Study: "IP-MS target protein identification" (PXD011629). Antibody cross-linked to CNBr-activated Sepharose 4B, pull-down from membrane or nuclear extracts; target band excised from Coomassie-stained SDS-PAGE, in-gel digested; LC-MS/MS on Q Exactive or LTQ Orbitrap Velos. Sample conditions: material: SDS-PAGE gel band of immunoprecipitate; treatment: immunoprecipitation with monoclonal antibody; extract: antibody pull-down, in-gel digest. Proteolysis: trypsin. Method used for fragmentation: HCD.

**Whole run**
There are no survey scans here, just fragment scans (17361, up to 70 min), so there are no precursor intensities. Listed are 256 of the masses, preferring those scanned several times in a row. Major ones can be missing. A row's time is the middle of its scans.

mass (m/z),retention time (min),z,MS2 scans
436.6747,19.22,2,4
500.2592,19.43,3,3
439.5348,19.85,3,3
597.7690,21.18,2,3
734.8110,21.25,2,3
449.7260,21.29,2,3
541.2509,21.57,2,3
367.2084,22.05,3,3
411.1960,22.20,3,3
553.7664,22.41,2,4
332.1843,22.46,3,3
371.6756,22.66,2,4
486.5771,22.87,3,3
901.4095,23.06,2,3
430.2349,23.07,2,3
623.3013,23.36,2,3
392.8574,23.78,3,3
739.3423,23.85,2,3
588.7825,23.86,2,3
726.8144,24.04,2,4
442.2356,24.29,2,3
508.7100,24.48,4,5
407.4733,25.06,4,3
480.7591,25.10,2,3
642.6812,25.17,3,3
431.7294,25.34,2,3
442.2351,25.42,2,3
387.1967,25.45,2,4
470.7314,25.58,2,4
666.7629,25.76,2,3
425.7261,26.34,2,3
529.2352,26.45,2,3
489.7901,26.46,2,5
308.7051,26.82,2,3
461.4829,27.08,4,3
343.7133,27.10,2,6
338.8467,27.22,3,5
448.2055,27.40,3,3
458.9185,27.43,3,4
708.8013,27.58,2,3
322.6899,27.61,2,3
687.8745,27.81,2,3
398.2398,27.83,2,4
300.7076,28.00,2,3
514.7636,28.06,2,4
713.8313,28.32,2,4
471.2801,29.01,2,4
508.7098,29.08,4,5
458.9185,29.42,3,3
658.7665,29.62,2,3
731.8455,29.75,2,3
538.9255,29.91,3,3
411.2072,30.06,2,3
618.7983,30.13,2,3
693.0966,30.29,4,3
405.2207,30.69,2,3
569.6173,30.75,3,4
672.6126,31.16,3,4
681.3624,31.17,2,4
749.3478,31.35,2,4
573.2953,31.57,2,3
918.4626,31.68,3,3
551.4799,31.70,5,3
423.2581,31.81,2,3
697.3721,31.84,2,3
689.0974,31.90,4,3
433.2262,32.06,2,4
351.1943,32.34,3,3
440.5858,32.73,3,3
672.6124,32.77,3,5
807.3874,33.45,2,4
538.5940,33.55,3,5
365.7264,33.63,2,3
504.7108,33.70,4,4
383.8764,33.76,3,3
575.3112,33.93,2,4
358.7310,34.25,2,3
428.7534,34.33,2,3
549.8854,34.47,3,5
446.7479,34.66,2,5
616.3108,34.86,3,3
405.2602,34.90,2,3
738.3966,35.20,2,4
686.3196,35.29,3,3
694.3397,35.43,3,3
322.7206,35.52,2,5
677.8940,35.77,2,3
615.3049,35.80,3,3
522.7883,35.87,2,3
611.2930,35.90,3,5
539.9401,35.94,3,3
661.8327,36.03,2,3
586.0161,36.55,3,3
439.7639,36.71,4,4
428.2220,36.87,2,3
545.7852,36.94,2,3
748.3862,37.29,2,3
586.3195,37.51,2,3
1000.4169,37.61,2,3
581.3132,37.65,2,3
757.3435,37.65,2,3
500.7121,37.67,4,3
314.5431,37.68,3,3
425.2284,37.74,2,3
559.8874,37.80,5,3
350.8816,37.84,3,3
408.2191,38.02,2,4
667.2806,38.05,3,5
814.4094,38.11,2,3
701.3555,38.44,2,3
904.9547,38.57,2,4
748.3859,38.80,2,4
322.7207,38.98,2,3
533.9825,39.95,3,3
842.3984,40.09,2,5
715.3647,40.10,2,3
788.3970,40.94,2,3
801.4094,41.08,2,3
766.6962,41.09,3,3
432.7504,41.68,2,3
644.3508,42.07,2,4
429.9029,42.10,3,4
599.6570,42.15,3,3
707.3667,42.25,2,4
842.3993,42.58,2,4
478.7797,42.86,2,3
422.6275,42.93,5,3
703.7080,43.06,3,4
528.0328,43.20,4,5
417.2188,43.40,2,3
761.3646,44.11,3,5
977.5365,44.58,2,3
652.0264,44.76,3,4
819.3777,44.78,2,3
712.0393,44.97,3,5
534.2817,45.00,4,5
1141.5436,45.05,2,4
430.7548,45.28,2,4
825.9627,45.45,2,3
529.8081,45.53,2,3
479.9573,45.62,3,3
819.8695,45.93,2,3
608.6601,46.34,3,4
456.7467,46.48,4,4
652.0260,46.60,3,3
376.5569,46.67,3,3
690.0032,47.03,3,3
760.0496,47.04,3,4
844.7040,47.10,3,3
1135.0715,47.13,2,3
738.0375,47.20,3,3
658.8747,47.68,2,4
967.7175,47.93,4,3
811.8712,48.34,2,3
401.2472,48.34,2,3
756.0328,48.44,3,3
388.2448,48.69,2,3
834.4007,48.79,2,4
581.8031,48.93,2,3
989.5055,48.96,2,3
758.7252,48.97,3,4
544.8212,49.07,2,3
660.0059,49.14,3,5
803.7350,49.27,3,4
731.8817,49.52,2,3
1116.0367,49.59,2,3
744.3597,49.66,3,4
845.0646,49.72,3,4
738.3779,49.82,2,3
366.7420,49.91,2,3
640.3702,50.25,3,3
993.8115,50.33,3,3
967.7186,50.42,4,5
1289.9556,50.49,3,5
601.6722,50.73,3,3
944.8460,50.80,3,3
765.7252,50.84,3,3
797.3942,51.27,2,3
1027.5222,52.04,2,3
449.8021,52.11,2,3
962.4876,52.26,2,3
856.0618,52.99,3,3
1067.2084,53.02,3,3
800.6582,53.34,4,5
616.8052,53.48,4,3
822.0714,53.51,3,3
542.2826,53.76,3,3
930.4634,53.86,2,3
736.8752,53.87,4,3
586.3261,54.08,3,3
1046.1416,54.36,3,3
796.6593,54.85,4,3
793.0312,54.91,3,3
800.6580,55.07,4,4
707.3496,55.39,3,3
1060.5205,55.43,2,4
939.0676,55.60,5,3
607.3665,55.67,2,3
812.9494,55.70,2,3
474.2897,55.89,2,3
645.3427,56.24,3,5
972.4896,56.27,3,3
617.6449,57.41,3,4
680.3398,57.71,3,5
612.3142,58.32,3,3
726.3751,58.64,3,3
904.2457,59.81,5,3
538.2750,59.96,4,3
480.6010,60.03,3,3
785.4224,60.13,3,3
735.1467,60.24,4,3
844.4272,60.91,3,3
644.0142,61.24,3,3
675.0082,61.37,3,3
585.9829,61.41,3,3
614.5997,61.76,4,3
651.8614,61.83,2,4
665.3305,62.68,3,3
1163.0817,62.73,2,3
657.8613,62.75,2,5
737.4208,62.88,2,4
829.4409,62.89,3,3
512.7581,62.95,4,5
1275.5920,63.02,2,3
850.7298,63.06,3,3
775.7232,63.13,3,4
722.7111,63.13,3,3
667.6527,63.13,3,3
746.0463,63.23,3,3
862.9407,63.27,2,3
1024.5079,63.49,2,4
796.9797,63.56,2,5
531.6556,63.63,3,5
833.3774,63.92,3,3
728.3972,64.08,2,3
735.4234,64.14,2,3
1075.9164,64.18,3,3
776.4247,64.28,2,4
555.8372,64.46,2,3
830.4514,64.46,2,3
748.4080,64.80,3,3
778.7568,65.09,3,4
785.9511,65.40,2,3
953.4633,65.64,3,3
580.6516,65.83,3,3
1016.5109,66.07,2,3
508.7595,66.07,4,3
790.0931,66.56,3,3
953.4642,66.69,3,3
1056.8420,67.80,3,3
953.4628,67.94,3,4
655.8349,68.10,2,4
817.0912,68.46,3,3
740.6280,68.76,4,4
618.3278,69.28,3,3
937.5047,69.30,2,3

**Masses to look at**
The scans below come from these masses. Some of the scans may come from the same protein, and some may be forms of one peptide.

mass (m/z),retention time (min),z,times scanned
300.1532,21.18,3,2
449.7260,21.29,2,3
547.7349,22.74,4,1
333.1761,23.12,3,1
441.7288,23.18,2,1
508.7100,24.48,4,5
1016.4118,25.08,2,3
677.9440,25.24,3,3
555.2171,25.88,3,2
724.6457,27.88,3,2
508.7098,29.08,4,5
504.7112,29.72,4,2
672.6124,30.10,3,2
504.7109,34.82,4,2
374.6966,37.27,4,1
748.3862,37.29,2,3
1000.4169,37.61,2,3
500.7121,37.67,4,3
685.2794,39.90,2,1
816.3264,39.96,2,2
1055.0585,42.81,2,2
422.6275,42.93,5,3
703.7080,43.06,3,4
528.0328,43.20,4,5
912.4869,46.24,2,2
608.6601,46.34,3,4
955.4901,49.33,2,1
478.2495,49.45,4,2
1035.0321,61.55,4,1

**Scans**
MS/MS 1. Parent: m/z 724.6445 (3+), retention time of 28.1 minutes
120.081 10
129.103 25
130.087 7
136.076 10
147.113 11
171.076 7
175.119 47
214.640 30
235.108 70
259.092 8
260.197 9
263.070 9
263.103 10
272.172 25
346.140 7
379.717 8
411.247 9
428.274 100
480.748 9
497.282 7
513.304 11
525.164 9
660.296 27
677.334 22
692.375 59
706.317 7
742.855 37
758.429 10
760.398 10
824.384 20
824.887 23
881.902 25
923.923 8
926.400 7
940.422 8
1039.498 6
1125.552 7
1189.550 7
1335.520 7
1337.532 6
Best match: DFM[+15.9949]DYMGAQHSDSKDPRR (99%)
From: Ribosomal oxygenase 1 (RIOX1, Q9H6W3, Homo sapiens)
Fragment annotation:
y3 428.274
a2 235.108
y1 175.119
y13^2 742.855
y3^2 214.640
y15^2 881.902
y14^2 iso1 824.887
y12^2 677.334
y14^2 824.384
imm F 120.081
imm Y 136.076
b2 263.103
y6 758.429
b4 525.164
int M[+15.9949]D 263.070
y8^2 480.748
y3-NH3 411.247
y6^2 379.717
int KDPR 497.282
b3-CH4SO 346.140

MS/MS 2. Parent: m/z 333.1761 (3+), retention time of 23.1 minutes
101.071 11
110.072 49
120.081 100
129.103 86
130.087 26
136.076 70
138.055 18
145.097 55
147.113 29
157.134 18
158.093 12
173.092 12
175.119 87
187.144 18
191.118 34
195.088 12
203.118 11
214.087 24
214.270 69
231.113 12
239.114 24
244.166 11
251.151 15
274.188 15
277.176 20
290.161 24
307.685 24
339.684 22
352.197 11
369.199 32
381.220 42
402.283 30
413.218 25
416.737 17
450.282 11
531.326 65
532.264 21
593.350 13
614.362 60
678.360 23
Best match: TAFM[+15.9949]EKVR (99%)
From: Ribosomal oxygenase 1 (RIOX1, Q9H6W3, Homo sapiens)
Fragment annotation:
imm F 120.081
y1 175.119
y4 531.326
y5-CH4SO 614.362
a2 145.097
y6-CH4SO^2 381.220
y3 402.283
y6^2 413.218
y5-CH4SO^2 307.685
y5 678.360
y5^2 339.684
y2 274.188
y1-NH3 158.093
b2 173.092

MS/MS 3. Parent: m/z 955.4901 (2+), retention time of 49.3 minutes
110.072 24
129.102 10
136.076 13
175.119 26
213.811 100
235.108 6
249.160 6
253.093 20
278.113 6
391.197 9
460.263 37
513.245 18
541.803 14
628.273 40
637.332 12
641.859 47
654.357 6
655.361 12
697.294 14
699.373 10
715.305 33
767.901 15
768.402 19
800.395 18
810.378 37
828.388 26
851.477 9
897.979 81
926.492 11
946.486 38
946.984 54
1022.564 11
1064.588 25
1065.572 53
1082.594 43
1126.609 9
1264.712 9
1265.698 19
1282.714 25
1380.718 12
Best match: DFIHDSLPPVLTDRER (99%)
From: Ribosomal oxygenase 1 (RIOX1, Q9H6W3, Homo sapiens)
Fragment annotation:
y15^2 897.979
precursor-NH3^2 946.984
y9-NH3 1065.572
y11^2 641.859
y9 1082.594
b5 628.273
precursor-H2O^2 946.486
y3 460.263
b7-H2O 810.378
b6 715.305
y1 175.119
b7 828.388
y11 1282.714
y9-H2O 1064.588
imm H 110.072
int HD 253.093
y13^2 iso1 768.402
b4 513.245
a7 800.395
y13^2 767.901
b6-H2O 697.294
y9^2 541.803
y12-NH3 1380.718
y12^2 699.373
y11-H2O 1264.712
a2 235.108

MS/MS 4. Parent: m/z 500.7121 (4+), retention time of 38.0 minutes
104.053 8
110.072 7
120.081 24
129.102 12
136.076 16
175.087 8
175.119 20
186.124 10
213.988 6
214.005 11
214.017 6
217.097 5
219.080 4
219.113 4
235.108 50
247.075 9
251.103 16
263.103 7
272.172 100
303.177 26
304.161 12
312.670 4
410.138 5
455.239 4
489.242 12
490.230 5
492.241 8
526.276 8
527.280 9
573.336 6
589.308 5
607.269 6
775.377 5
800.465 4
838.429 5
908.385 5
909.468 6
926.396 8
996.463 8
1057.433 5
Best match: DFMDYMGAQHSDSKDPR (60%)
From: Ribosomal oxygenase 1 (RIOX1, Q9H6W3, Homo sapiens), if the peptide is right
Fragment annotation:
y2 272.172
a2 235.108
imm F 120.081
y1 175.119
imm Y 136.076
int MD 247.075
imm M 104.053
b2 263.103
imm H 110.072
int MDY 410.138
int MD-CO 219.080

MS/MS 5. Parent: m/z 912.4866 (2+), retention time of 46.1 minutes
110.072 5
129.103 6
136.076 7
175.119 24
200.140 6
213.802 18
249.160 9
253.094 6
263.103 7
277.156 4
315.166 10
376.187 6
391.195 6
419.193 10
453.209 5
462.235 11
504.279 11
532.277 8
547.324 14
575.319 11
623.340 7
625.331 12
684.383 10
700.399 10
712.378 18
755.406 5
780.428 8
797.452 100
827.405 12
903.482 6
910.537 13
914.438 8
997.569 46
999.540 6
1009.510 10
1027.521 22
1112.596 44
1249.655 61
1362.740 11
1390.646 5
Best match: AKDFIHDSLPPVLTDR (99%)
From: Ribosomal oxygenase 1 (RIOX1, Q9H6W3, Homo sapiens)
Fragment annotation:
y7 797.452
y11 1249.655
y9 997.569
y10 1112.596
y1 175.119
b9 1027.521
b6 712.378
a5 547.324
y8 910.537
b7 827.405
y11^2 625.331
b5 575.319
b4 462.235
y12 1362.740
y4 504.279
a6 684.383
y6 700.399
b9-H2O 1009.510
b3 315.166
b8 914.438
y7-NH3 780.428
int DF 263.103
int PPVLTD 623.340
y3 391.195
precursor-H2O^2 903.482
int HD 253.094
b2 200.140
int DFI 376.187
int IHDS 453.209
imm H 110.072
y13^2 755.406

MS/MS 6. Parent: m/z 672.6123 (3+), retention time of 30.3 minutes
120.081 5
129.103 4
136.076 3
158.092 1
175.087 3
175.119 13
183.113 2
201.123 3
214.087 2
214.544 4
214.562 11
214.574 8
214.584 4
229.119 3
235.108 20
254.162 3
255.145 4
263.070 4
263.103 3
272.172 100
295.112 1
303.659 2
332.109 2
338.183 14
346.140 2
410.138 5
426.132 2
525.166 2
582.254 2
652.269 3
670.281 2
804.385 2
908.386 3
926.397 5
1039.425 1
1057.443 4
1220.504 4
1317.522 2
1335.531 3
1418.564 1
Against scan 1, this peptide measures about 156.10 Da lighter. Shared peaks include that scan's b2, b4 and y1. Shifted by that mass: that scan's y3 to 272.172 (y2 here).
Best match: DFM[+15.9949]DYMGAQHSDSKDPR (90%)
From: Ribosomal oxygenase 1 (RIOX1, Q9H6W3, Homo sapiens)
Fragment annotation:
y2 272.172
a2 235.108
y1 175.119
imm F 120.081
b3 410.138
y2-NH3 255.145
int M[+15.9949]D 263.070
b2 263.103
y2-H2O 254.162
imm Y 136.076
y7 804.385
b4 525.166
b3-CH4SO 346.140
int M[+15.9949]DY 426.132
int FM[+15.9949] 295.112
y1-NH3 158.092

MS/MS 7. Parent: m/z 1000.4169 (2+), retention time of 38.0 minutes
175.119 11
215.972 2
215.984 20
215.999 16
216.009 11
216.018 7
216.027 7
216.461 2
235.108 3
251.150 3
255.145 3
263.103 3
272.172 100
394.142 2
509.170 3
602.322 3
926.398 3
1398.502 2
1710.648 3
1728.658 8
Relative to scan 6, this peptide measures about 16.00 Da lighter. Recurring here: that scan's b2, y1 and y2. Shifted by that mass: that scan's b3 to 394.142, b4 to 509.170.
Best match: DFMDYMGAQHSDSKDPR (90%)
From: Ribosomal oxygenase 1 (RIOX1, Q9H6W3, Homo sapiens)
Fragment annotation:
y2 272.172
y1 175.119
b15 1728.658
b4 509.170
b15-H2O 1710.648
y2-NH3 255.145
a2 235.108
b2 263.103
y5 602.322
b3 394.142
b12 1398.502

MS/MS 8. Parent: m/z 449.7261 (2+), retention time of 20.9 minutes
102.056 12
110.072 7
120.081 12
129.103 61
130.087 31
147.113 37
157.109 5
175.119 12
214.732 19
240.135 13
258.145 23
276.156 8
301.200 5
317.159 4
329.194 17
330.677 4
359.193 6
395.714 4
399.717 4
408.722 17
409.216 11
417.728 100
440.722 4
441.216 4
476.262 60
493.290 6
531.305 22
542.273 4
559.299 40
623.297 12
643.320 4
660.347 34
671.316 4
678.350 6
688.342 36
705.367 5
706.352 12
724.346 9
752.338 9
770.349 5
Best match: RTAFM[+15.9949]EK (99%)
From: Ribosomal oxygenase 1 (RIOX1, Q9H6W3, Homo sapiens)
Fragment annotation:
precursor-CH4SO^2 417.728
y1-H2O 129.103
b4 476.262
b5-CH4SO 559.299
y1 147.113
b6-CH4SO 688.342
y1-NH3 130.087
y2-H2O 258.145
b3 329.194
imm E 102.056
b5 623.297
imm F 120.081
a6 724.346
b6 752.338
y2 276.156
y3-CH4SO 359.193
y6-CH4SO 678.350
a3 301.200
precursor-NH3^2 441.216
precursor-H2O^2 440.722

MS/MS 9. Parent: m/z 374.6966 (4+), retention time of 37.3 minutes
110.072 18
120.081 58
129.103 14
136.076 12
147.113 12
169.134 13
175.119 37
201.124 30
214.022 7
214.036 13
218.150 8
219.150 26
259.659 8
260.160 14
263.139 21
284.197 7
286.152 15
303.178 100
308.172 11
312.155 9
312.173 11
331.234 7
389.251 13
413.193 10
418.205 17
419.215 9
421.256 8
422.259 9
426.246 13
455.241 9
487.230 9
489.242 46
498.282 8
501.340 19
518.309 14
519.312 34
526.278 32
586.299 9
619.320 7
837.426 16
Best match: LGHFAPVDAVADQR (99%)
From: Ribosomal oxygenase 1 (RIOX1, Q9H6W3, Homo sapiens)
Fragment annotation:
y2 303.178
imm F 120.081
y4 489.242
y1 175.119
b5 526.278
imm H 110.072
y3 418.205
b8 837.426
y2-NH3 286.152
b3 308.172
int GHFA 413.193
b4 455.241
b8^2 419.215
int PVD 312.155
a5 498.282

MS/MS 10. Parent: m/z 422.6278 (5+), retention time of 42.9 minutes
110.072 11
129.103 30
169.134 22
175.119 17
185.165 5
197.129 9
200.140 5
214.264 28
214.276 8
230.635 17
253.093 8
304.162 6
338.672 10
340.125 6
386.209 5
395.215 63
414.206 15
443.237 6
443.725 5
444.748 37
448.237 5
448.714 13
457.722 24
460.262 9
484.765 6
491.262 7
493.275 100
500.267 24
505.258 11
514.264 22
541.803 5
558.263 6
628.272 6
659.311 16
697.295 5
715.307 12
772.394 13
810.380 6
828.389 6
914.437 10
Compared with scan 3, the neutral mass is about 199.14 Da heavier. Shared peaks include that scan's y1, y3 and y9^2. Shifted by that mass: scan 3's b6 to 914.437 (b8 here).
Best match: AKDFIHDSLPPVLTDRER (99%)
From: Ribosomal oxygenase 1 (RIOX1, Q9H6W3, Homo sapiens)
Fragment annotation:
y8^2 493.275
y6^2 395.215
y7^2 444.748
b8^2 457.722
b9^2 514.264
int PV-CO 169.134
y1 175.119
y3^2 230.635
y5-NH3 659.311
b7^2 414.206
b8-H2O^2 448.714
y6-NH3 772.394
b9-H2O^2 505.258
imm H 110.072
y5^2 338.672
b8 914.437
int PV 197.129
y3 460.262
int HD 253.093
b7-NH3 810.380
y2 304.162
y8-NH3^2 484.765
y4-NH3 558.263
y3-NH3 443.237
int HDS 340.125
y6-H2O^2 386.209
y9^2 541.803
b2 200.140

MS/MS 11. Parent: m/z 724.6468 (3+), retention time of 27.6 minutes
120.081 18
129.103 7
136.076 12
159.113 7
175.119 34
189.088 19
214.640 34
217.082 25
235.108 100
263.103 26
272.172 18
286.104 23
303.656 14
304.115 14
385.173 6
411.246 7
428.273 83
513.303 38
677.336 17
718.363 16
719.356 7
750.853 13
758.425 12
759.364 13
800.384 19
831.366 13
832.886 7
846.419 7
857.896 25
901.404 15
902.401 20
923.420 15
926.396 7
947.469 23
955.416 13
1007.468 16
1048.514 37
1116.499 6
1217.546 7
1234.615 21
The same precursor as scan 1 and at about the same time. A modification may sit on another residue here, which would move the fragments between the two sites. Recurring here: that scan's b2, y1, y3, y3^2, y6 and y12^2.
Best match: DFMDYM[+15.9949]GAQHSDSKDPRR (90%)
From: Ribosomal oxygenase 1 (RIOX1, Q9H6W3, Homo sapiens)
Fragment annotation:
a2 235.108
y3 428.273
y3^2 214.640
y1 175.119
b2 263.103
imm F 120.081
y12^2 677.336
y16-CH4SO^2 923.420
y16^2 955.416
y13^2 750.853
imm Y 136.076
y6 758.425
y3-NH3 411.246

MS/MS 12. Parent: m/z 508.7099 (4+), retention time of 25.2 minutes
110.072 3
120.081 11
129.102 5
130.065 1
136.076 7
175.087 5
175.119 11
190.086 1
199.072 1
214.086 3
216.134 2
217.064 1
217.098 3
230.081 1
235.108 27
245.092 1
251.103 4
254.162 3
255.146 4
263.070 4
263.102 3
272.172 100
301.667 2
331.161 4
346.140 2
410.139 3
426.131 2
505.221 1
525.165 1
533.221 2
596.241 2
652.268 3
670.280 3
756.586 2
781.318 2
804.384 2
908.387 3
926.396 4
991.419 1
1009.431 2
Compared with scan 6, this peptide measures about 16.00 Da heavier. Recurring here: scan 6's b2, b3, b4, y1, y2 and y7.
Best match: DFM[+15.9949]DYM[+15.9949]GAQHSDSKDPR (90%)
From: Ribosomal oxygenase 1 (RIOX1, Q9H6W3, Homo sapiens)
Fragment annotation:
y2 272.172
a2 235.108
imm F 120.081
y1 175.119
imm Y 136.076
int DSK 331.161
int M[+15.9949]D 263.070
y2-NH3 255.146
imm H 110.072
b2 263.102
y2-H2O 254.162
b3 410.139
y5^2 301.667
int M[+15.9949]DY 426.131
y7 804.384
int SK 216.134
b3-CH4SO 346.140
b4 525.165
b2-H2O 245.092

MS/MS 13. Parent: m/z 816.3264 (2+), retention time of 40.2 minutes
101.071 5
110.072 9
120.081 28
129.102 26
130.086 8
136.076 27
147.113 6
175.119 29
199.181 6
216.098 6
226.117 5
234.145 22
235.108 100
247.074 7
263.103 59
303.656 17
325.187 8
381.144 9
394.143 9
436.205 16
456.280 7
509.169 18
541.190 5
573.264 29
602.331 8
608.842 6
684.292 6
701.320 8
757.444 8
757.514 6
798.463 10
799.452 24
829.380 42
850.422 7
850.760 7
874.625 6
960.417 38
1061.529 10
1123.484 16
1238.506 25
Relative to scan 7, this peptide measures about 368.18 Da lighter. Recurring here: that scan's b2, b3 and b4. Shifted by that mass: scan 7's y5 to 234.145 (y2 here).
Best match: DFMDYMGAQHSDSK (99%)
From: Ribosomal oxygenase 1 (RIOX1, Q9H6W3, Homo sapiens)
Fragment annotation:
a2 235.108
b2 263.103
y8 829.380
y9 960.417
y5 573.264
imm F 120.081
imm Y 136.076
y1-H2O 129.102
y11 1238.506
y2 234.145
b4 509.169
y10 1123.484
y4 436.205
imm H 110.072
b3 394.143
y1-NH3 130.086
y6 701.320
int MD 247.074
y6-NH3 684.292
y1 147.113
imm Q 101.071

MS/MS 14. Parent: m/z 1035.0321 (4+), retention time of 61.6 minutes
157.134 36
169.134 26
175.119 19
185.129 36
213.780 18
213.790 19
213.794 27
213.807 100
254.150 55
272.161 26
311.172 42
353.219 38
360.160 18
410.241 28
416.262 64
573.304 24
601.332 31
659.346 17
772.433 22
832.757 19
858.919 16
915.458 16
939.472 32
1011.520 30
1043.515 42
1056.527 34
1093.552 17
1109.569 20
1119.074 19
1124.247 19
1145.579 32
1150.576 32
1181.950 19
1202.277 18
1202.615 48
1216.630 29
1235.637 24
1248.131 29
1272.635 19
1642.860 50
Best match: ALSVYGLPIRWEAGEPVNVGAQLTTETEVHM[+15.9949]LQDGIAR (90%)
From: Ribosomal oxygenase 1 (RIOX1, Q9H6W3, Homo sapiens)
Fragment annotation:
y4 416.262
b3-H2O 254.150
b15 1642.860
y19^2 1043.515
int PVN 311.172
b4-H2O 353.219
b2 185.129
a2 157.134
y9 1056.527
y19-CH4SO^2 1011.520
y23^2 1248.131
int PVNV 410.241
b3 272.161
b6-H2O 573.304
y7 772.433
y1 175.119
y6 659.346
y15^2 858.919
y16^2 915.458

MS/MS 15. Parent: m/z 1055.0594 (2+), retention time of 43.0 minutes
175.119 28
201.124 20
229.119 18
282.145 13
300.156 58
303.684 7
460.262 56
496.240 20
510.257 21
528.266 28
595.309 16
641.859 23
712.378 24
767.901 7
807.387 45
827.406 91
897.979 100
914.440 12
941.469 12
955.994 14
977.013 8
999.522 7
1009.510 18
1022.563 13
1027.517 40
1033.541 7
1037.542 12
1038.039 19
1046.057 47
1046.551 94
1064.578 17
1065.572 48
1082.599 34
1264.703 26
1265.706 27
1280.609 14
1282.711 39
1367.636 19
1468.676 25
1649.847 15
Same neutral mass as scan 10, in a different charge state and at about the same time. Recurring here: scan 10's b8, y1 and y3.
Best match: AKDFIHDSLPPVLTDRER (90%)
From: Ribosomal oxygenase 1 (RIOX1, Q9H6W3, Homo sapiens)
Fragment annotation:
y15^2 897.979
precursor-NH3^2 1046.551
b7 827.406
y3 460.262
y9-NH3 1065.572
precursor-H2O^2 1046.057
b9 1027.517
y11 1282.711
y9 1082.599
y1 175.119
y11-H2O iso1 1265.706
y11-H2O 1264.703
b6 712.378
y11^2 641.859
int SL 201.124
b9-H2O 1009.510
y9-H2O 1064.578
b15 1649.847
b8 914.440
a9 999.522
y13^2 767.901

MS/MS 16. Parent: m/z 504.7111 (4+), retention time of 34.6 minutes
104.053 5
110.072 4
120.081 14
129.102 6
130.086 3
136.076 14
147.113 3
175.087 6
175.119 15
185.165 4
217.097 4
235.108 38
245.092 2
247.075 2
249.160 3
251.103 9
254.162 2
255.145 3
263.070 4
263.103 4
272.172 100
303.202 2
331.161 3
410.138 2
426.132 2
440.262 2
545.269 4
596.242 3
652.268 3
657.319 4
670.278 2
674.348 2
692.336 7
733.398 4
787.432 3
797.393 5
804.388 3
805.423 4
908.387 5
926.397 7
Same neutral mass as scan 6, in a different charge state, but 4 min later. The peaks in common include that scan's b2, b3, y1, y2 and y7.
Best match: DFM[+15.9949]DYMGAQHSDSKDPR (60%); alternatively DFMDYM[+15.9949]GAQHSDSKDPR (30%)
Same sequence; the site is what is uncertain.
From: Ribosomal oxygenase 1 (RIOX1, Q9H6W3, Homo sapiens)
Fragment annotation, taking the likeliest candidate:
y2 272.172
a2 235.108
y1 175.119
imm F 120.081
imm Y 136.076
imm M 104.053
imm H 110.072
b2 263.103
int M[+15.9949]D 263.070
y2-NH3 255.145
int DSK 331.161
y7 804.388
int M[+15.9949]DY 426.132
y2-H2O 254.162
b3 410.138
b2-H2O 245.092

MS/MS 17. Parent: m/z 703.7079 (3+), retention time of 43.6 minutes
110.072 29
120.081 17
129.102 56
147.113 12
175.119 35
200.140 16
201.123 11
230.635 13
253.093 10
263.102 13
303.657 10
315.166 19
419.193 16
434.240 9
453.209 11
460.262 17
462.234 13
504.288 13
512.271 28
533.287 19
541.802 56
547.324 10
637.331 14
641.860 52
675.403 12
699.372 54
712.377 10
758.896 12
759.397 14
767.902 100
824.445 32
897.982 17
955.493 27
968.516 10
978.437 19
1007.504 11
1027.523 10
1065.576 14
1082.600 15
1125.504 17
The same neutral mass as scan 10, in a different charge state. The peaks in common include scan 10's b2, y1, y3, y3^2 and y9^2.
Best match: AKDFIHDSLPPVLTDRER (99%)
From: Ribosomal oxygenase 1 (RIOX1, Q9H6W3, Homo sapiens)
Fragment annotation:
y9^2 541.802
y12^2 699.372
y11^2 641.860
y1 175.119
y14^2 824.445
imm H 110.072
y16^2 955.493
y9-NH3^2 533.287
b3 315.166
y15^2 897.982
imm F 120.081
y3 460.262
b2 200.140
y9 1082.600
y16^3 637.331
b14-NH3^2 759.397
y9-NH3 1065.576
y3^2 230.635
b4 462.234
int DF 263.102
y13-H2O^2 758.896
int IHDS 453.209
int SL 201.123
y8-NH3 968.516
int HD 253.093
b9 1027.523
b6 712.377
a4 434.240

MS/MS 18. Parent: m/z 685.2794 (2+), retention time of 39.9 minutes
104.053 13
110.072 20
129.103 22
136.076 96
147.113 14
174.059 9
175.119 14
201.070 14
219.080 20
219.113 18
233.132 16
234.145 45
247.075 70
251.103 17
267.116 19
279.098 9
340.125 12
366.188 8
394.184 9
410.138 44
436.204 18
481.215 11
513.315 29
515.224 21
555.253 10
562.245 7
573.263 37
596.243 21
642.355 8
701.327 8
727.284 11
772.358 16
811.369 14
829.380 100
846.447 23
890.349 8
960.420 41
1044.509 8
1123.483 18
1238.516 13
Compared with scan 13, the neutral mass is about 262.09 Da lighter. The peaks in common include scan 13's y2, y4, y5, y6, y8, y9, y10 and y11. Moved by the same mass: scan 13's b4 to 247.075 (b2 here).
Best match: MDYMGAQHSDSK (99%)
From: Ribosomal oxygenase 1 (RIOX1, Q9H6W3, Homo sapiens)
Fragment annotation:
y8 829.380
imm Y 136.076
b2 247.075
y2 234.145
b3 410.138
y9 960.420
y5 573.263
y1-H2O 129.103
a2 219.080
imm H 110.072
y10 1123.483
y4 436.204
int DY-CO 251.103
y7 772.358
y8-H2O 811.369
y1 147.113
imm M 104.053
y11 1238.516
int HSD 340.125
y5-H2O 555.253
int DY 279.098
int GAQH 394.184
y6 701.327
y10^2 562.245

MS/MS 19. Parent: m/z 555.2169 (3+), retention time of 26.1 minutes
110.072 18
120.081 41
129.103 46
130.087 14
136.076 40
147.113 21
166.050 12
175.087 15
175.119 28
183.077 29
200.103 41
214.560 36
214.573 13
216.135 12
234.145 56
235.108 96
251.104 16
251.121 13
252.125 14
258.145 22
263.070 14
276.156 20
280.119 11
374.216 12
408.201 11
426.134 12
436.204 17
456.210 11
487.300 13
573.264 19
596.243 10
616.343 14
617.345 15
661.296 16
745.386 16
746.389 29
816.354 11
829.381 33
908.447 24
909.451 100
Compared with scan 13, the neutral mass is about 31.99 Da heavier. Recurring here: that scan's y1, y2, y4, y5 and y8.
Best match: DFM[+15.9949]DYM[+15.9949]GAQHSDSK (90%)
From: Ribosomal oxygenase 1 (RIOX1, Q9H6W3, Homo sapiens)
Fragment annotation:
a2 235.108
y2 234.145
y1-H2O 129.103
imm F 120.081
imm Y 136.076
y8 829.381
y1 147.113
y5 573.264
imm H 110.072
y4 436.204
y3^2 175.087
y1-NH3 130.087
int M[+15.9949]DY 426.134
y2-H2O 216.135
Apparently also in the isolation window: AQYEEIAQR (2+), giving y1 175.119, b2 200.103, y3 374.216, y4 487.300, y5 616.343, y6 745.386, y7 908.447

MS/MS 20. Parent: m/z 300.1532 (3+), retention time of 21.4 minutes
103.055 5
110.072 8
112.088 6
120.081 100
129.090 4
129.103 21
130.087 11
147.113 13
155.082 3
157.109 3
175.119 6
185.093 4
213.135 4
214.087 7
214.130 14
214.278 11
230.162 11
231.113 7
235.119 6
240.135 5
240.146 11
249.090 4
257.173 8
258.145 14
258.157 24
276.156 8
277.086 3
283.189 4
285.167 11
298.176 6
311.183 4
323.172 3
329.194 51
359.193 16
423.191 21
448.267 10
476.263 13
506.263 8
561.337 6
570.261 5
The same neutral mass as scan 8, at another charge and at about the same time. The peaks in common include that scan's b3, b4, y1 and y2.
Best match: RTAFM[+15.9949]EK (99%)
From: Ribosomal oxygenase 1 (RIOX1, Q9H6W3, Homo sapiens)
Fragment annotation:
imm F 120.081
b3 329.194
b2 258.157
y3 423.191
y1-H2O 129.103
y3-CH4SO 359.193
y2-H2O 258.145
b4 476.263
y1 147.113
a2 230.162
y1-NH3 130.087
b2-H2O 240.146
a4 448.267
y4-CH4SO 506.263
y2 276.156
imm R-NH3 112.088
y4 570.261
b3-H2O 311.183
int M[+15.9949]E-CO 249.090
int M[+15.9949]E 277.086

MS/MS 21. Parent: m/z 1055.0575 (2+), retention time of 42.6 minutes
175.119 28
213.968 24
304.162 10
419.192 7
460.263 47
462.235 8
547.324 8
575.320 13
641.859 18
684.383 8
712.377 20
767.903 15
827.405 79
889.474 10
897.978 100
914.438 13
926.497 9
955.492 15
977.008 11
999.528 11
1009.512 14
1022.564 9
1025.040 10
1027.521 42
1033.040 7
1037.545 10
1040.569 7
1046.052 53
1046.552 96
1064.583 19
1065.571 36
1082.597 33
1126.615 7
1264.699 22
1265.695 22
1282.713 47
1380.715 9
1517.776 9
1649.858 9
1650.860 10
The same neutral mass as scan 17, in a different charge state. The peaks in common include that scan's b6, b9, y1, y3, y9, y11^2, y15^2 and y16^2.
Best match: AKDFIHDSLPPVLTDRER (99%)
From: Ribosomal oxygenase 1 (RIOX1, Q9H6W3, Homo sapiens)
Fragment annotation:
y15^2 897.978
precursor-NH3^2 1046.552
b7 827.405
precursor-H2O^2 1046.052
y11 1282.713
y3 460.263
b9 1027.521
y9-NH3 1065.571
y9 1082.597
y1 175.119
y11-NH3 1265.695
y11-H2O 1264.699
b6 712.377
y9-H2O 1064.583
y11^2 641.859
y16^2 955.492
b9-H2O 1009.512
b5 575.320
b8 914.438
a9 999.528
y15-NH3^2 889.474
b15 iso1 1650.860
y2 304.162
b15 1649.858
y12-NH3 1380.715
b4 462.235
a5 547.324
a6 684.383

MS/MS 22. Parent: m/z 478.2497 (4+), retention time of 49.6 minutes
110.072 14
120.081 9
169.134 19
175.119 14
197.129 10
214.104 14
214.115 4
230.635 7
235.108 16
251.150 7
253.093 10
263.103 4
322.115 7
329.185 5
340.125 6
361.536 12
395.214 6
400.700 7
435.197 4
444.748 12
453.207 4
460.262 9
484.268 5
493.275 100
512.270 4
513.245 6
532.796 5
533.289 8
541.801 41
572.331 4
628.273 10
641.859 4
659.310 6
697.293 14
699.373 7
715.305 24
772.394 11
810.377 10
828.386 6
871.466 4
The same neutral mass as scan 3, in a different charge state and at about the same time. Shared peaks include scan 3's b5, b6, b7, y1, y3, y9^2, y11^2 and y12^2.
Best match: DFIHDSLPPVLTDRER (99%)
From: Ribosomal oxygenase 1 (RIOX1, Q9H6W3, Homo sapiens)
Fragment annotation:
y8^2 493.275
y9^2 541.801
b6 715.305
int PV-CO 169.134
a2 235.108
b6-H2O 697.293
imm H 110.072
y1 175.119
y9^3 361.536
y7^2 444.748
y6-NH3 772.394
int HD 253.093
b5 628.273
int PV 197.129
b7-H2O 810.377
y3 460.262
imm F 120.081
y9-NH3^2 533.289
y12^2 699.373
y3^2 230.635
int HDS-H2O 322.115
int IH 251.150
b4 513.245
int HDS 340.125
y5-NH3 659.310
b7 828.386
y6^2 395.214
y8-H2O^2 484.268
y8^3 329.185
y9-H2O^2 532.796
y7-NH3 871.466
int IHDS 453.207
y11^2 641.859
b2 263.103
y13^3 512.270

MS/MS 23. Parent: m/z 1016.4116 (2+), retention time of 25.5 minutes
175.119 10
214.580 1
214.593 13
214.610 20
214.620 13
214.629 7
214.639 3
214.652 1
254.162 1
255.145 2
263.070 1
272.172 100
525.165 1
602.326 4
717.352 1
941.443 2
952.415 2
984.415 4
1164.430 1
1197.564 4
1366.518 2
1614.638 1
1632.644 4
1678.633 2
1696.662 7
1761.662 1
Same neutral mass as scan 12, at another charge and at about the same time. The peaks in common include scan 12's b4, y1 and y2.
Best match: DFM[+15.9949]DYM[+15.9949]GAQHSDSKDPR (90%)
From: Ribosomal oxygenase 1 (RIOX1, Q9H6W3, Homo sapiens)
Fragment annotation:
y2 272.172
y1 175.119
b15-CH4SO 1696.662
precursor-CH4SO^2 984.415
y5 602.326
y11 1197.564
y8 941.443
y2-NH3 255.145
b4 525.165
y2-H2O 254.162
y6 717.352
int M[+15.9949]D 263.070

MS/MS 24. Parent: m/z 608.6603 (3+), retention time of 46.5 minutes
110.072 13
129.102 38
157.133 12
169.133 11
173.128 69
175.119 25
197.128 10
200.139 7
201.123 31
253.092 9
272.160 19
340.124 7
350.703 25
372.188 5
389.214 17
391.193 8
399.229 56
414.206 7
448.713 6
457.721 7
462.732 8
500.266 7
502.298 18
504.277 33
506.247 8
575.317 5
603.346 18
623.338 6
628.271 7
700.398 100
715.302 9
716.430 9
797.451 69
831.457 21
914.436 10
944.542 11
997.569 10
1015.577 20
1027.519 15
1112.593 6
The same neutral mass as scan 5, at another charge and at about the same time. Recurring here: scan 5's b9, y1, y3, y4, y6, y7, y9 and y10.
Best match: AKDFIHDSLPPVLTDR (99%)
From: Ribosomal oxygenase 1 (RIOX1, Q9H6W3, Homo sapiens)
Fragment annotation:
y6 700.398
int SL-CO 173.128
y7 797.451
y7^2 399.229
y4 504.277
int SL 201.123
y6^2 350.703
y1 175.119
y5 603.346
b9 1027.519
imm H 110.072
int PV-CO 169.133
b8 914.436
y9 997.569
int PV 197.128
int HD 253.092
y3 391.193
b2 200.139
b8^2 457.721
b7^2 414.206
int HDS 340.124
int PPVLTD 623.338
b8-H2O^2 448.713
y10 1112.593
b5 575.317

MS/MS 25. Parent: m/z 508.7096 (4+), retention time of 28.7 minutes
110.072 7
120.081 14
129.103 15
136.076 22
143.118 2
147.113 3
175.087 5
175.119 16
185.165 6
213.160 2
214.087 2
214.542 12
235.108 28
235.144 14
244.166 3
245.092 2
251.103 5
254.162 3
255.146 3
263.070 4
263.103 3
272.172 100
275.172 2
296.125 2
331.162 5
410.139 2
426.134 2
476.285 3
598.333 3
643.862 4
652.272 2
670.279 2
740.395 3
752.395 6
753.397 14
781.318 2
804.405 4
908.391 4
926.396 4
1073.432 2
Same precursor as scan 12, but 4 min later. Shared peaks include scan 12's b2, b3, y1 and y2.
Best match: DFM[+15.9949]DYM[+15.9949]GAQHSDSKDPR (90%)
From: Ribosomal oxygenase 1 (RIOX1, Q9H6W3, Homo sapiens)
Fragment annotation:
y2 272.172
a2 235.108
imm Y 136.076
y1 175.119
imm F 120.081
imm H 110.072
int DSK 331.162
int M[+15.9949]D 263.070
y2-NH3 255.146
b2 263.103
y2-H2O 254.162
b2-H2O 245.092
int M[+15.9949]DY 426.134
b3 410.139

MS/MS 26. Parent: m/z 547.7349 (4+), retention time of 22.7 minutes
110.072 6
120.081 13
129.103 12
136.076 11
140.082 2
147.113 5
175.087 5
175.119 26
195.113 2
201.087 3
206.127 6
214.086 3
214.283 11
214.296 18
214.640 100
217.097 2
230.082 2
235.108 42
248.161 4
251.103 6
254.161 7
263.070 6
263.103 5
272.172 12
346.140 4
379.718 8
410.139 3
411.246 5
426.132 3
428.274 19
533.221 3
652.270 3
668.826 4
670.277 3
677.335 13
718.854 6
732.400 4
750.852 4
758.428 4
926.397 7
Compared with scan 11, the neutral mass is about 15.99 Da heavier. The peaks in common include scan 11's b2, y1, y3, y3^2, y6, y12^2 and y13^2.
Best match: DFM[+15.9949]DYM[+15.9949]GAQHSDSKDPRR (90%)
From: Ribosomal oxygenase 1 (RIOX1, Q9H6W3, Homo sapiens)
Fragment annotation:
y3^2 214.640
a2 235.108
y1 175.119
y3 428.274
imm F 120.081
y12^2 677.335
imm Y 136.076
y6^2 379.718
int PR 254.161
imm H 110.072
y13-CH4SO^2 718.854
y3-NH3^2 206.127
int M[+15.9949]D 263.070
b2 263.103
y3-NH3 411.246
y13^2 750.852
b3-CH4SO 346.140
y12-NH3^2 668.826
y6 758.428
b3 410.139
int M[+15.9949]DY 426.132

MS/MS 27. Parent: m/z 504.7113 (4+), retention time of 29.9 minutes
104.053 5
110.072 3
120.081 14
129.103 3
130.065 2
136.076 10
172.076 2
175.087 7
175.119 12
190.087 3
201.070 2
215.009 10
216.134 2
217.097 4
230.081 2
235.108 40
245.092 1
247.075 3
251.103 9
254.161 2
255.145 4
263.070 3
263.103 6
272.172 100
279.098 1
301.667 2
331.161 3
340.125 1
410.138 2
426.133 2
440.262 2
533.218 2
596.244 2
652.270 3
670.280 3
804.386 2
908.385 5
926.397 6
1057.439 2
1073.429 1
Same neutral mass as scan 6, in a different charge state and at about the same time. Shared peaks include scan 6's b2, b3, y1, y2 and y7.
Best match: DFM[+15.9949]DYMGAQHSDSKDPR (60%); alternatively DFMDYM[+15.9949]GAQHSDSKDPR (30%)
Same sequence; the site is what is uncertain.
From: Ribosomal oxygenase 1 (RIOX1, Q9H6W3, Homo sapiens)
Fragment annotation, taking the likeliest candidate:
y2 272.172
a2 235.108
imm F 120.081
y1 175.119
imm Y 136.076
int DY-CO 251.103
b2 263.103
imm M 104.053
y2-NH3 255.145
int DSK 331.161
imm H 110.072
int M[+15.9949]D 263.070
int M[+15.9949]DY 426.133
b3 410.138
y7 804.386
y2-H2O 254.161
int SK 216.134
y5^2 301.667
int HSD 340.125
b2-H2O 245.092
int DY 279.098

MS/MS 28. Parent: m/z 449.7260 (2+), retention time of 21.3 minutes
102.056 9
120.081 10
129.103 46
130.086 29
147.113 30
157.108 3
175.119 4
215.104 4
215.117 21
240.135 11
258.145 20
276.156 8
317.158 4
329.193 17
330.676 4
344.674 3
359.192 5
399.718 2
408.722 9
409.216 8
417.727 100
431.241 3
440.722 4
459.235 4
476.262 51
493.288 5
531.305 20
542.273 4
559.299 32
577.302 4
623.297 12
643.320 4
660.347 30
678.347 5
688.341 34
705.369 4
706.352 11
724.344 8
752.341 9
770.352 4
Same precursor as scan 8 and at about the same time. Recurring here: scan 8's b3, b4, b5, b6, y1 and y2.
Best match: RTAFM[+15.9949]EK (99%)
From: Ribosomal oxygenase 1 (RIOX1, Q9H6W3, Homo sapiens)
Fragment annotation:
precursor-CH4SO^2 417.727
b4 476.262
y1-H2O 129.103
b6-CH4SO 688.341
b5-CH4SO 559.299
y1 147.113
y1-NH3 130.086
y2-H2O 258.145
b3 329.193
b5 623.297
imm F 120.081
b6 752.341
imm E 102.056
a6 724.344
y2 276.156
y3-CH4SO 359.192
y6-CH4SO 678.347
precursor-H2O^2 440.722
b4-NH3 459.235
y5-CH4SO 577.302

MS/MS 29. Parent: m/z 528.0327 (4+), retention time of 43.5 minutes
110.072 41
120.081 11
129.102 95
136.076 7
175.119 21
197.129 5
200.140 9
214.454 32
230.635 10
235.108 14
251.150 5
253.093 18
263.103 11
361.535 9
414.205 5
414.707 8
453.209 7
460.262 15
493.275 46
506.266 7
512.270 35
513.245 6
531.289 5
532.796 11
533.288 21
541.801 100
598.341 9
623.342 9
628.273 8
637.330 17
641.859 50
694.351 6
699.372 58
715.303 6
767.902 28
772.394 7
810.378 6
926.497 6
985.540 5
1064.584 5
Same neutral mass as scan 17, in a different charge state and at about the same time. The peaks in common include scan 17's b2, y1, y3, y3^2, y9^2, y11^2, y12^2 and y16^3.
Best match: AKDFIHDSLPPVLTDRER (98%)
From: Ribosomal oxygenase 1 (RIOX1, Q9H6W3, Homo sapiens)
Fragment annotation:
y9^2 541.801
y12^2 699.372
y11^2 641.859
y8^2 493.275
imm H 110.072
y1 175.119
y9-NH3^2 533.288
int HD 253.093
y16^3 637.330
y3 460.262
int DF-CO 235.108
imm F 120.081
y9-H2O^2 532.796
int DF 263.103
y3^2 230.635
y9^3 361.535
y10^2 598.341
int PPVLTD 623.342
b2 200.140
y6-NH3 772.394
int IHDS 453.209
int DFIH 513.245
b7-NH3 810.378
int IH 251.150
y9-H2O 1064.584
int PV 197.129
b7^2 414.205
y8 985.540

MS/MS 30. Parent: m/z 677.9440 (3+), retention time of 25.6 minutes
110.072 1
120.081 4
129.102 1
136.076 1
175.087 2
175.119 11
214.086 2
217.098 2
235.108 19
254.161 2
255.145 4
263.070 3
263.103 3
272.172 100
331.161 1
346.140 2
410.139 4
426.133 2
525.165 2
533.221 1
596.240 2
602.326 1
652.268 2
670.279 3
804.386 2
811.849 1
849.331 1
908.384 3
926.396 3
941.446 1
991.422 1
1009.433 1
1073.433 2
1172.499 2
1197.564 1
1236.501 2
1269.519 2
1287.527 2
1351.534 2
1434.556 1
Same neutral mass as scan 12, at another charge and at about the same time. Shared peaks include that scan's b2, b3, b4, y1, y2 and y7.
Best match: DFM[+15.9949]DYM[+15.9949]GAQHSDSKDPR (99%)
From: Ribosomal oxygenase 1 (RIOX1, Q9H6W3, Homo sapiens)
Fragment annotation:
y2 272.172
a2 235.108
y1 175.119
imm F 120.081
b3 410.139
y2-NH3 255.145
int M[+15.9949]D 263.070
b2 263.103
b4 525.165
int M[+15.9949]DY 426.133
b3-CH4SO 346.140
y2-H2O 254.161
y7 804.386
y8 941.446
imm H 110.072
y5 602.326
imm Y 136.076
int DSK 331.161
y11 1197.564
y14^2 811.849

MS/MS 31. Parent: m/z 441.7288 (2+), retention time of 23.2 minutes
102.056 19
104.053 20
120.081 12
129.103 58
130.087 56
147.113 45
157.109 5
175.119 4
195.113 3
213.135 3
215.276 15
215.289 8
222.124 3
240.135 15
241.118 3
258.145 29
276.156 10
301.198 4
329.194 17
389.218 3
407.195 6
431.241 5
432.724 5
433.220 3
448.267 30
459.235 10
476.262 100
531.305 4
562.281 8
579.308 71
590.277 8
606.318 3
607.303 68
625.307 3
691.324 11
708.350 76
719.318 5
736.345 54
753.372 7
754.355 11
Compared with scan 28, the neutral mass is about 15.99 Da lighter. Shared peaks include scan 28's b3, b4, y1 and y2. Shifted by that mass: that scan's b5 to 607.303, b6 to 736.345.
Best match: RTAFMEK (99%)
From: Ribosomal oxygenase 1 (RIOX1, Q9H6W3, Homo sapiens)
Fragment annotation:
b4 476.262
a6 708.350
a5 579.308
b5 607.303
y1-H2O 129.103
y1-NH3 130.087
b6 736.345
y1 147.113
a4 448.267
y2-H2O 258.145
imm M 104.053
imm E 102.056
b3 329.194
imm F 120.081
b4-NH3 459.235
y2 276.156
b5-NH3 590.277
y3 407.195
b6-NH3 719.318
precursor-H2O^2 432.724
a3 301.198
y5 625.307
precursor-NH3^2 433.220

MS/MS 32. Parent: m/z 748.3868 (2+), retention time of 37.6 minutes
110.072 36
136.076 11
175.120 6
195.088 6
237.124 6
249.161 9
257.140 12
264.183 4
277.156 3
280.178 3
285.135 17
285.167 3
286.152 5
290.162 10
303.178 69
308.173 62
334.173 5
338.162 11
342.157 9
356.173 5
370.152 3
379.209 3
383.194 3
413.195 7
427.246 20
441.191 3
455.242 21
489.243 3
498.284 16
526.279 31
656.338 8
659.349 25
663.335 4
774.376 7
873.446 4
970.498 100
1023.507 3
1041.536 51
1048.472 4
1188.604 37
Same neutral mass as scan 9, at another charge and at about the same time. The peaks in common include that scan's b3, b4, b5, y1, y2 and y4.
Best match: LGHFAPVDAVADQR (99%)
From: Ribosomal oxygenase 1 (RIOX1, Q9H6W3, Homo sapiens)
Fragment annotation:
y9 970.498
y2 303.178
b3 308.173
y10 1041.536
y11 1188.604
imm H 110.072
b5 526.279
y6 659.349
b4 455.242
a4 427.246
int HF 285.135
a5 498.284
int HF-CO 257.140
b3-H2O 290.162
int GHF 342.157
int GHFA 413.195
y7 774.376
int GH 195.088
y1 175.120
int HFA 356.173
y2-NH3 286.152
y12^2 663.335
y8 873.446
int APVD 383.194
a3 280.178
y4 489.243
y2-H2O 285.167

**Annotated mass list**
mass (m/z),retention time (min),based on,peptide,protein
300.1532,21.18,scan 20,RTAFM[+15.9949]EK,RIOX1
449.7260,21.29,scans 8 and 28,RTAFM[+15.9949]EK,RIOX1
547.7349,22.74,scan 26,DFM[+15.9949]DYM[+15.9949]GAQHSDSKDPRR,RIOX1
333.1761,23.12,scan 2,TAFM[+15.9949]EKVR,RIOX1
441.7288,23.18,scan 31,RTAFMEK,RIOX1
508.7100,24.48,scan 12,DFM[+15.9949]DYM[+15.9949]GAQHSDSKDPR,RIOX1
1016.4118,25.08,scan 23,DFM[+15.9949]DYM[+15.9949]GAQHSDSKDPR,RIOX1
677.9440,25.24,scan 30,DFM[+15.9949]DYM[+15.9949]GAQHSDSKDPR,RIOX1
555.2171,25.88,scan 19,DFM[+15.9949]DYM[+15.9949]GAQHSDSK,RIOX1
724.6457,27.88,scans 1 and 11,DFM[+15.9949]DYMGAQHSDSKDPRR,RIOX1
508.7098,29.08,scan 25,DFM[+15.9949]DYM[+15.9949]GAQHSDSKDPR,RIOX1
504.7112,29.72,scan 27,DFM[+15.9949]DYMGAQHSDSKDPR (site uncertain),RIOX1
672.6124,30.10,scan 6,DFM[+15.9949]DYMGAQHSDSKDPR,RIOX1
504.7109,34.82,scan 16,DFM[+15.9949]DYMGAQHSDSKDPR (site uncertain),RIOX1
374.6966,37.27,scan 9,LGHFAPVDAVADQR,RIOX1
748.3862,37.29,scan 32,LGHFAPVDAVADQR,RIOX1
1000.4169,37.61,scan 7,DFMDYMGAQHSDSKDPR,RIOX1
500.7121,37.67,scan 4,DFMDYMGAQHSDSKDPR (uncertain),"RIOX1, if the peptide is right"
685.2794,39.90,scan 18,MDYMGAQHSDSK,RIOX1
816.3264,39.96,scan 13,DFMDYMGAQHSDSK,RIOX1
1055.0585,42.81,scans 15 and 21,AKDFIHDSLPPVLTDRER,RIOX1
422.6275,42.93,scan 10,AKDFIHDSLPPVLTDRER,RIOX1
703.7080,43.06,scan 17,AKDFIHDSLPPVLTDRER,RIOX1
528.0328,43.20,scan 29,AKDFIHDSLPPVLTDRER,RIOX1
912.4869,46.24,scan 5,AKDFIHDSLPPVLTDR,RIOX1
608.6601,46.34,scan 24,AKDFIHDSLPPVLTDR,RIOX1
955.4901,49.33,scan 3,DFIHDSLPPVLTDRER,RIOX1
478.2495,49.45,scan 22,DFIHDSLPPVLTDRER,RIOX1
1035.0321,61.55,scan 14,ALSVYGLPIRWEAGEPVNVGAQLTTETEVHM[+15.9949]LQDGIAR,RIOX1

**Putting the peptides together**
- Scans 1, 2, 3, 5, 6, 7, 8, 9, 10, 11, 12, 13, 14, 15, 16, 17, 18, 19, 20, 21, 22, 23, 24, 25, 26, 27, 28, 29, 30, 31 and 32: 11 peptides of Ribosomal oxygenase 1 (RIOX1, Q9H6W3, Homo sapiens). These scans cover residues 457-482 and 488-557 of its 641 residues. Scan 4 may belong here too.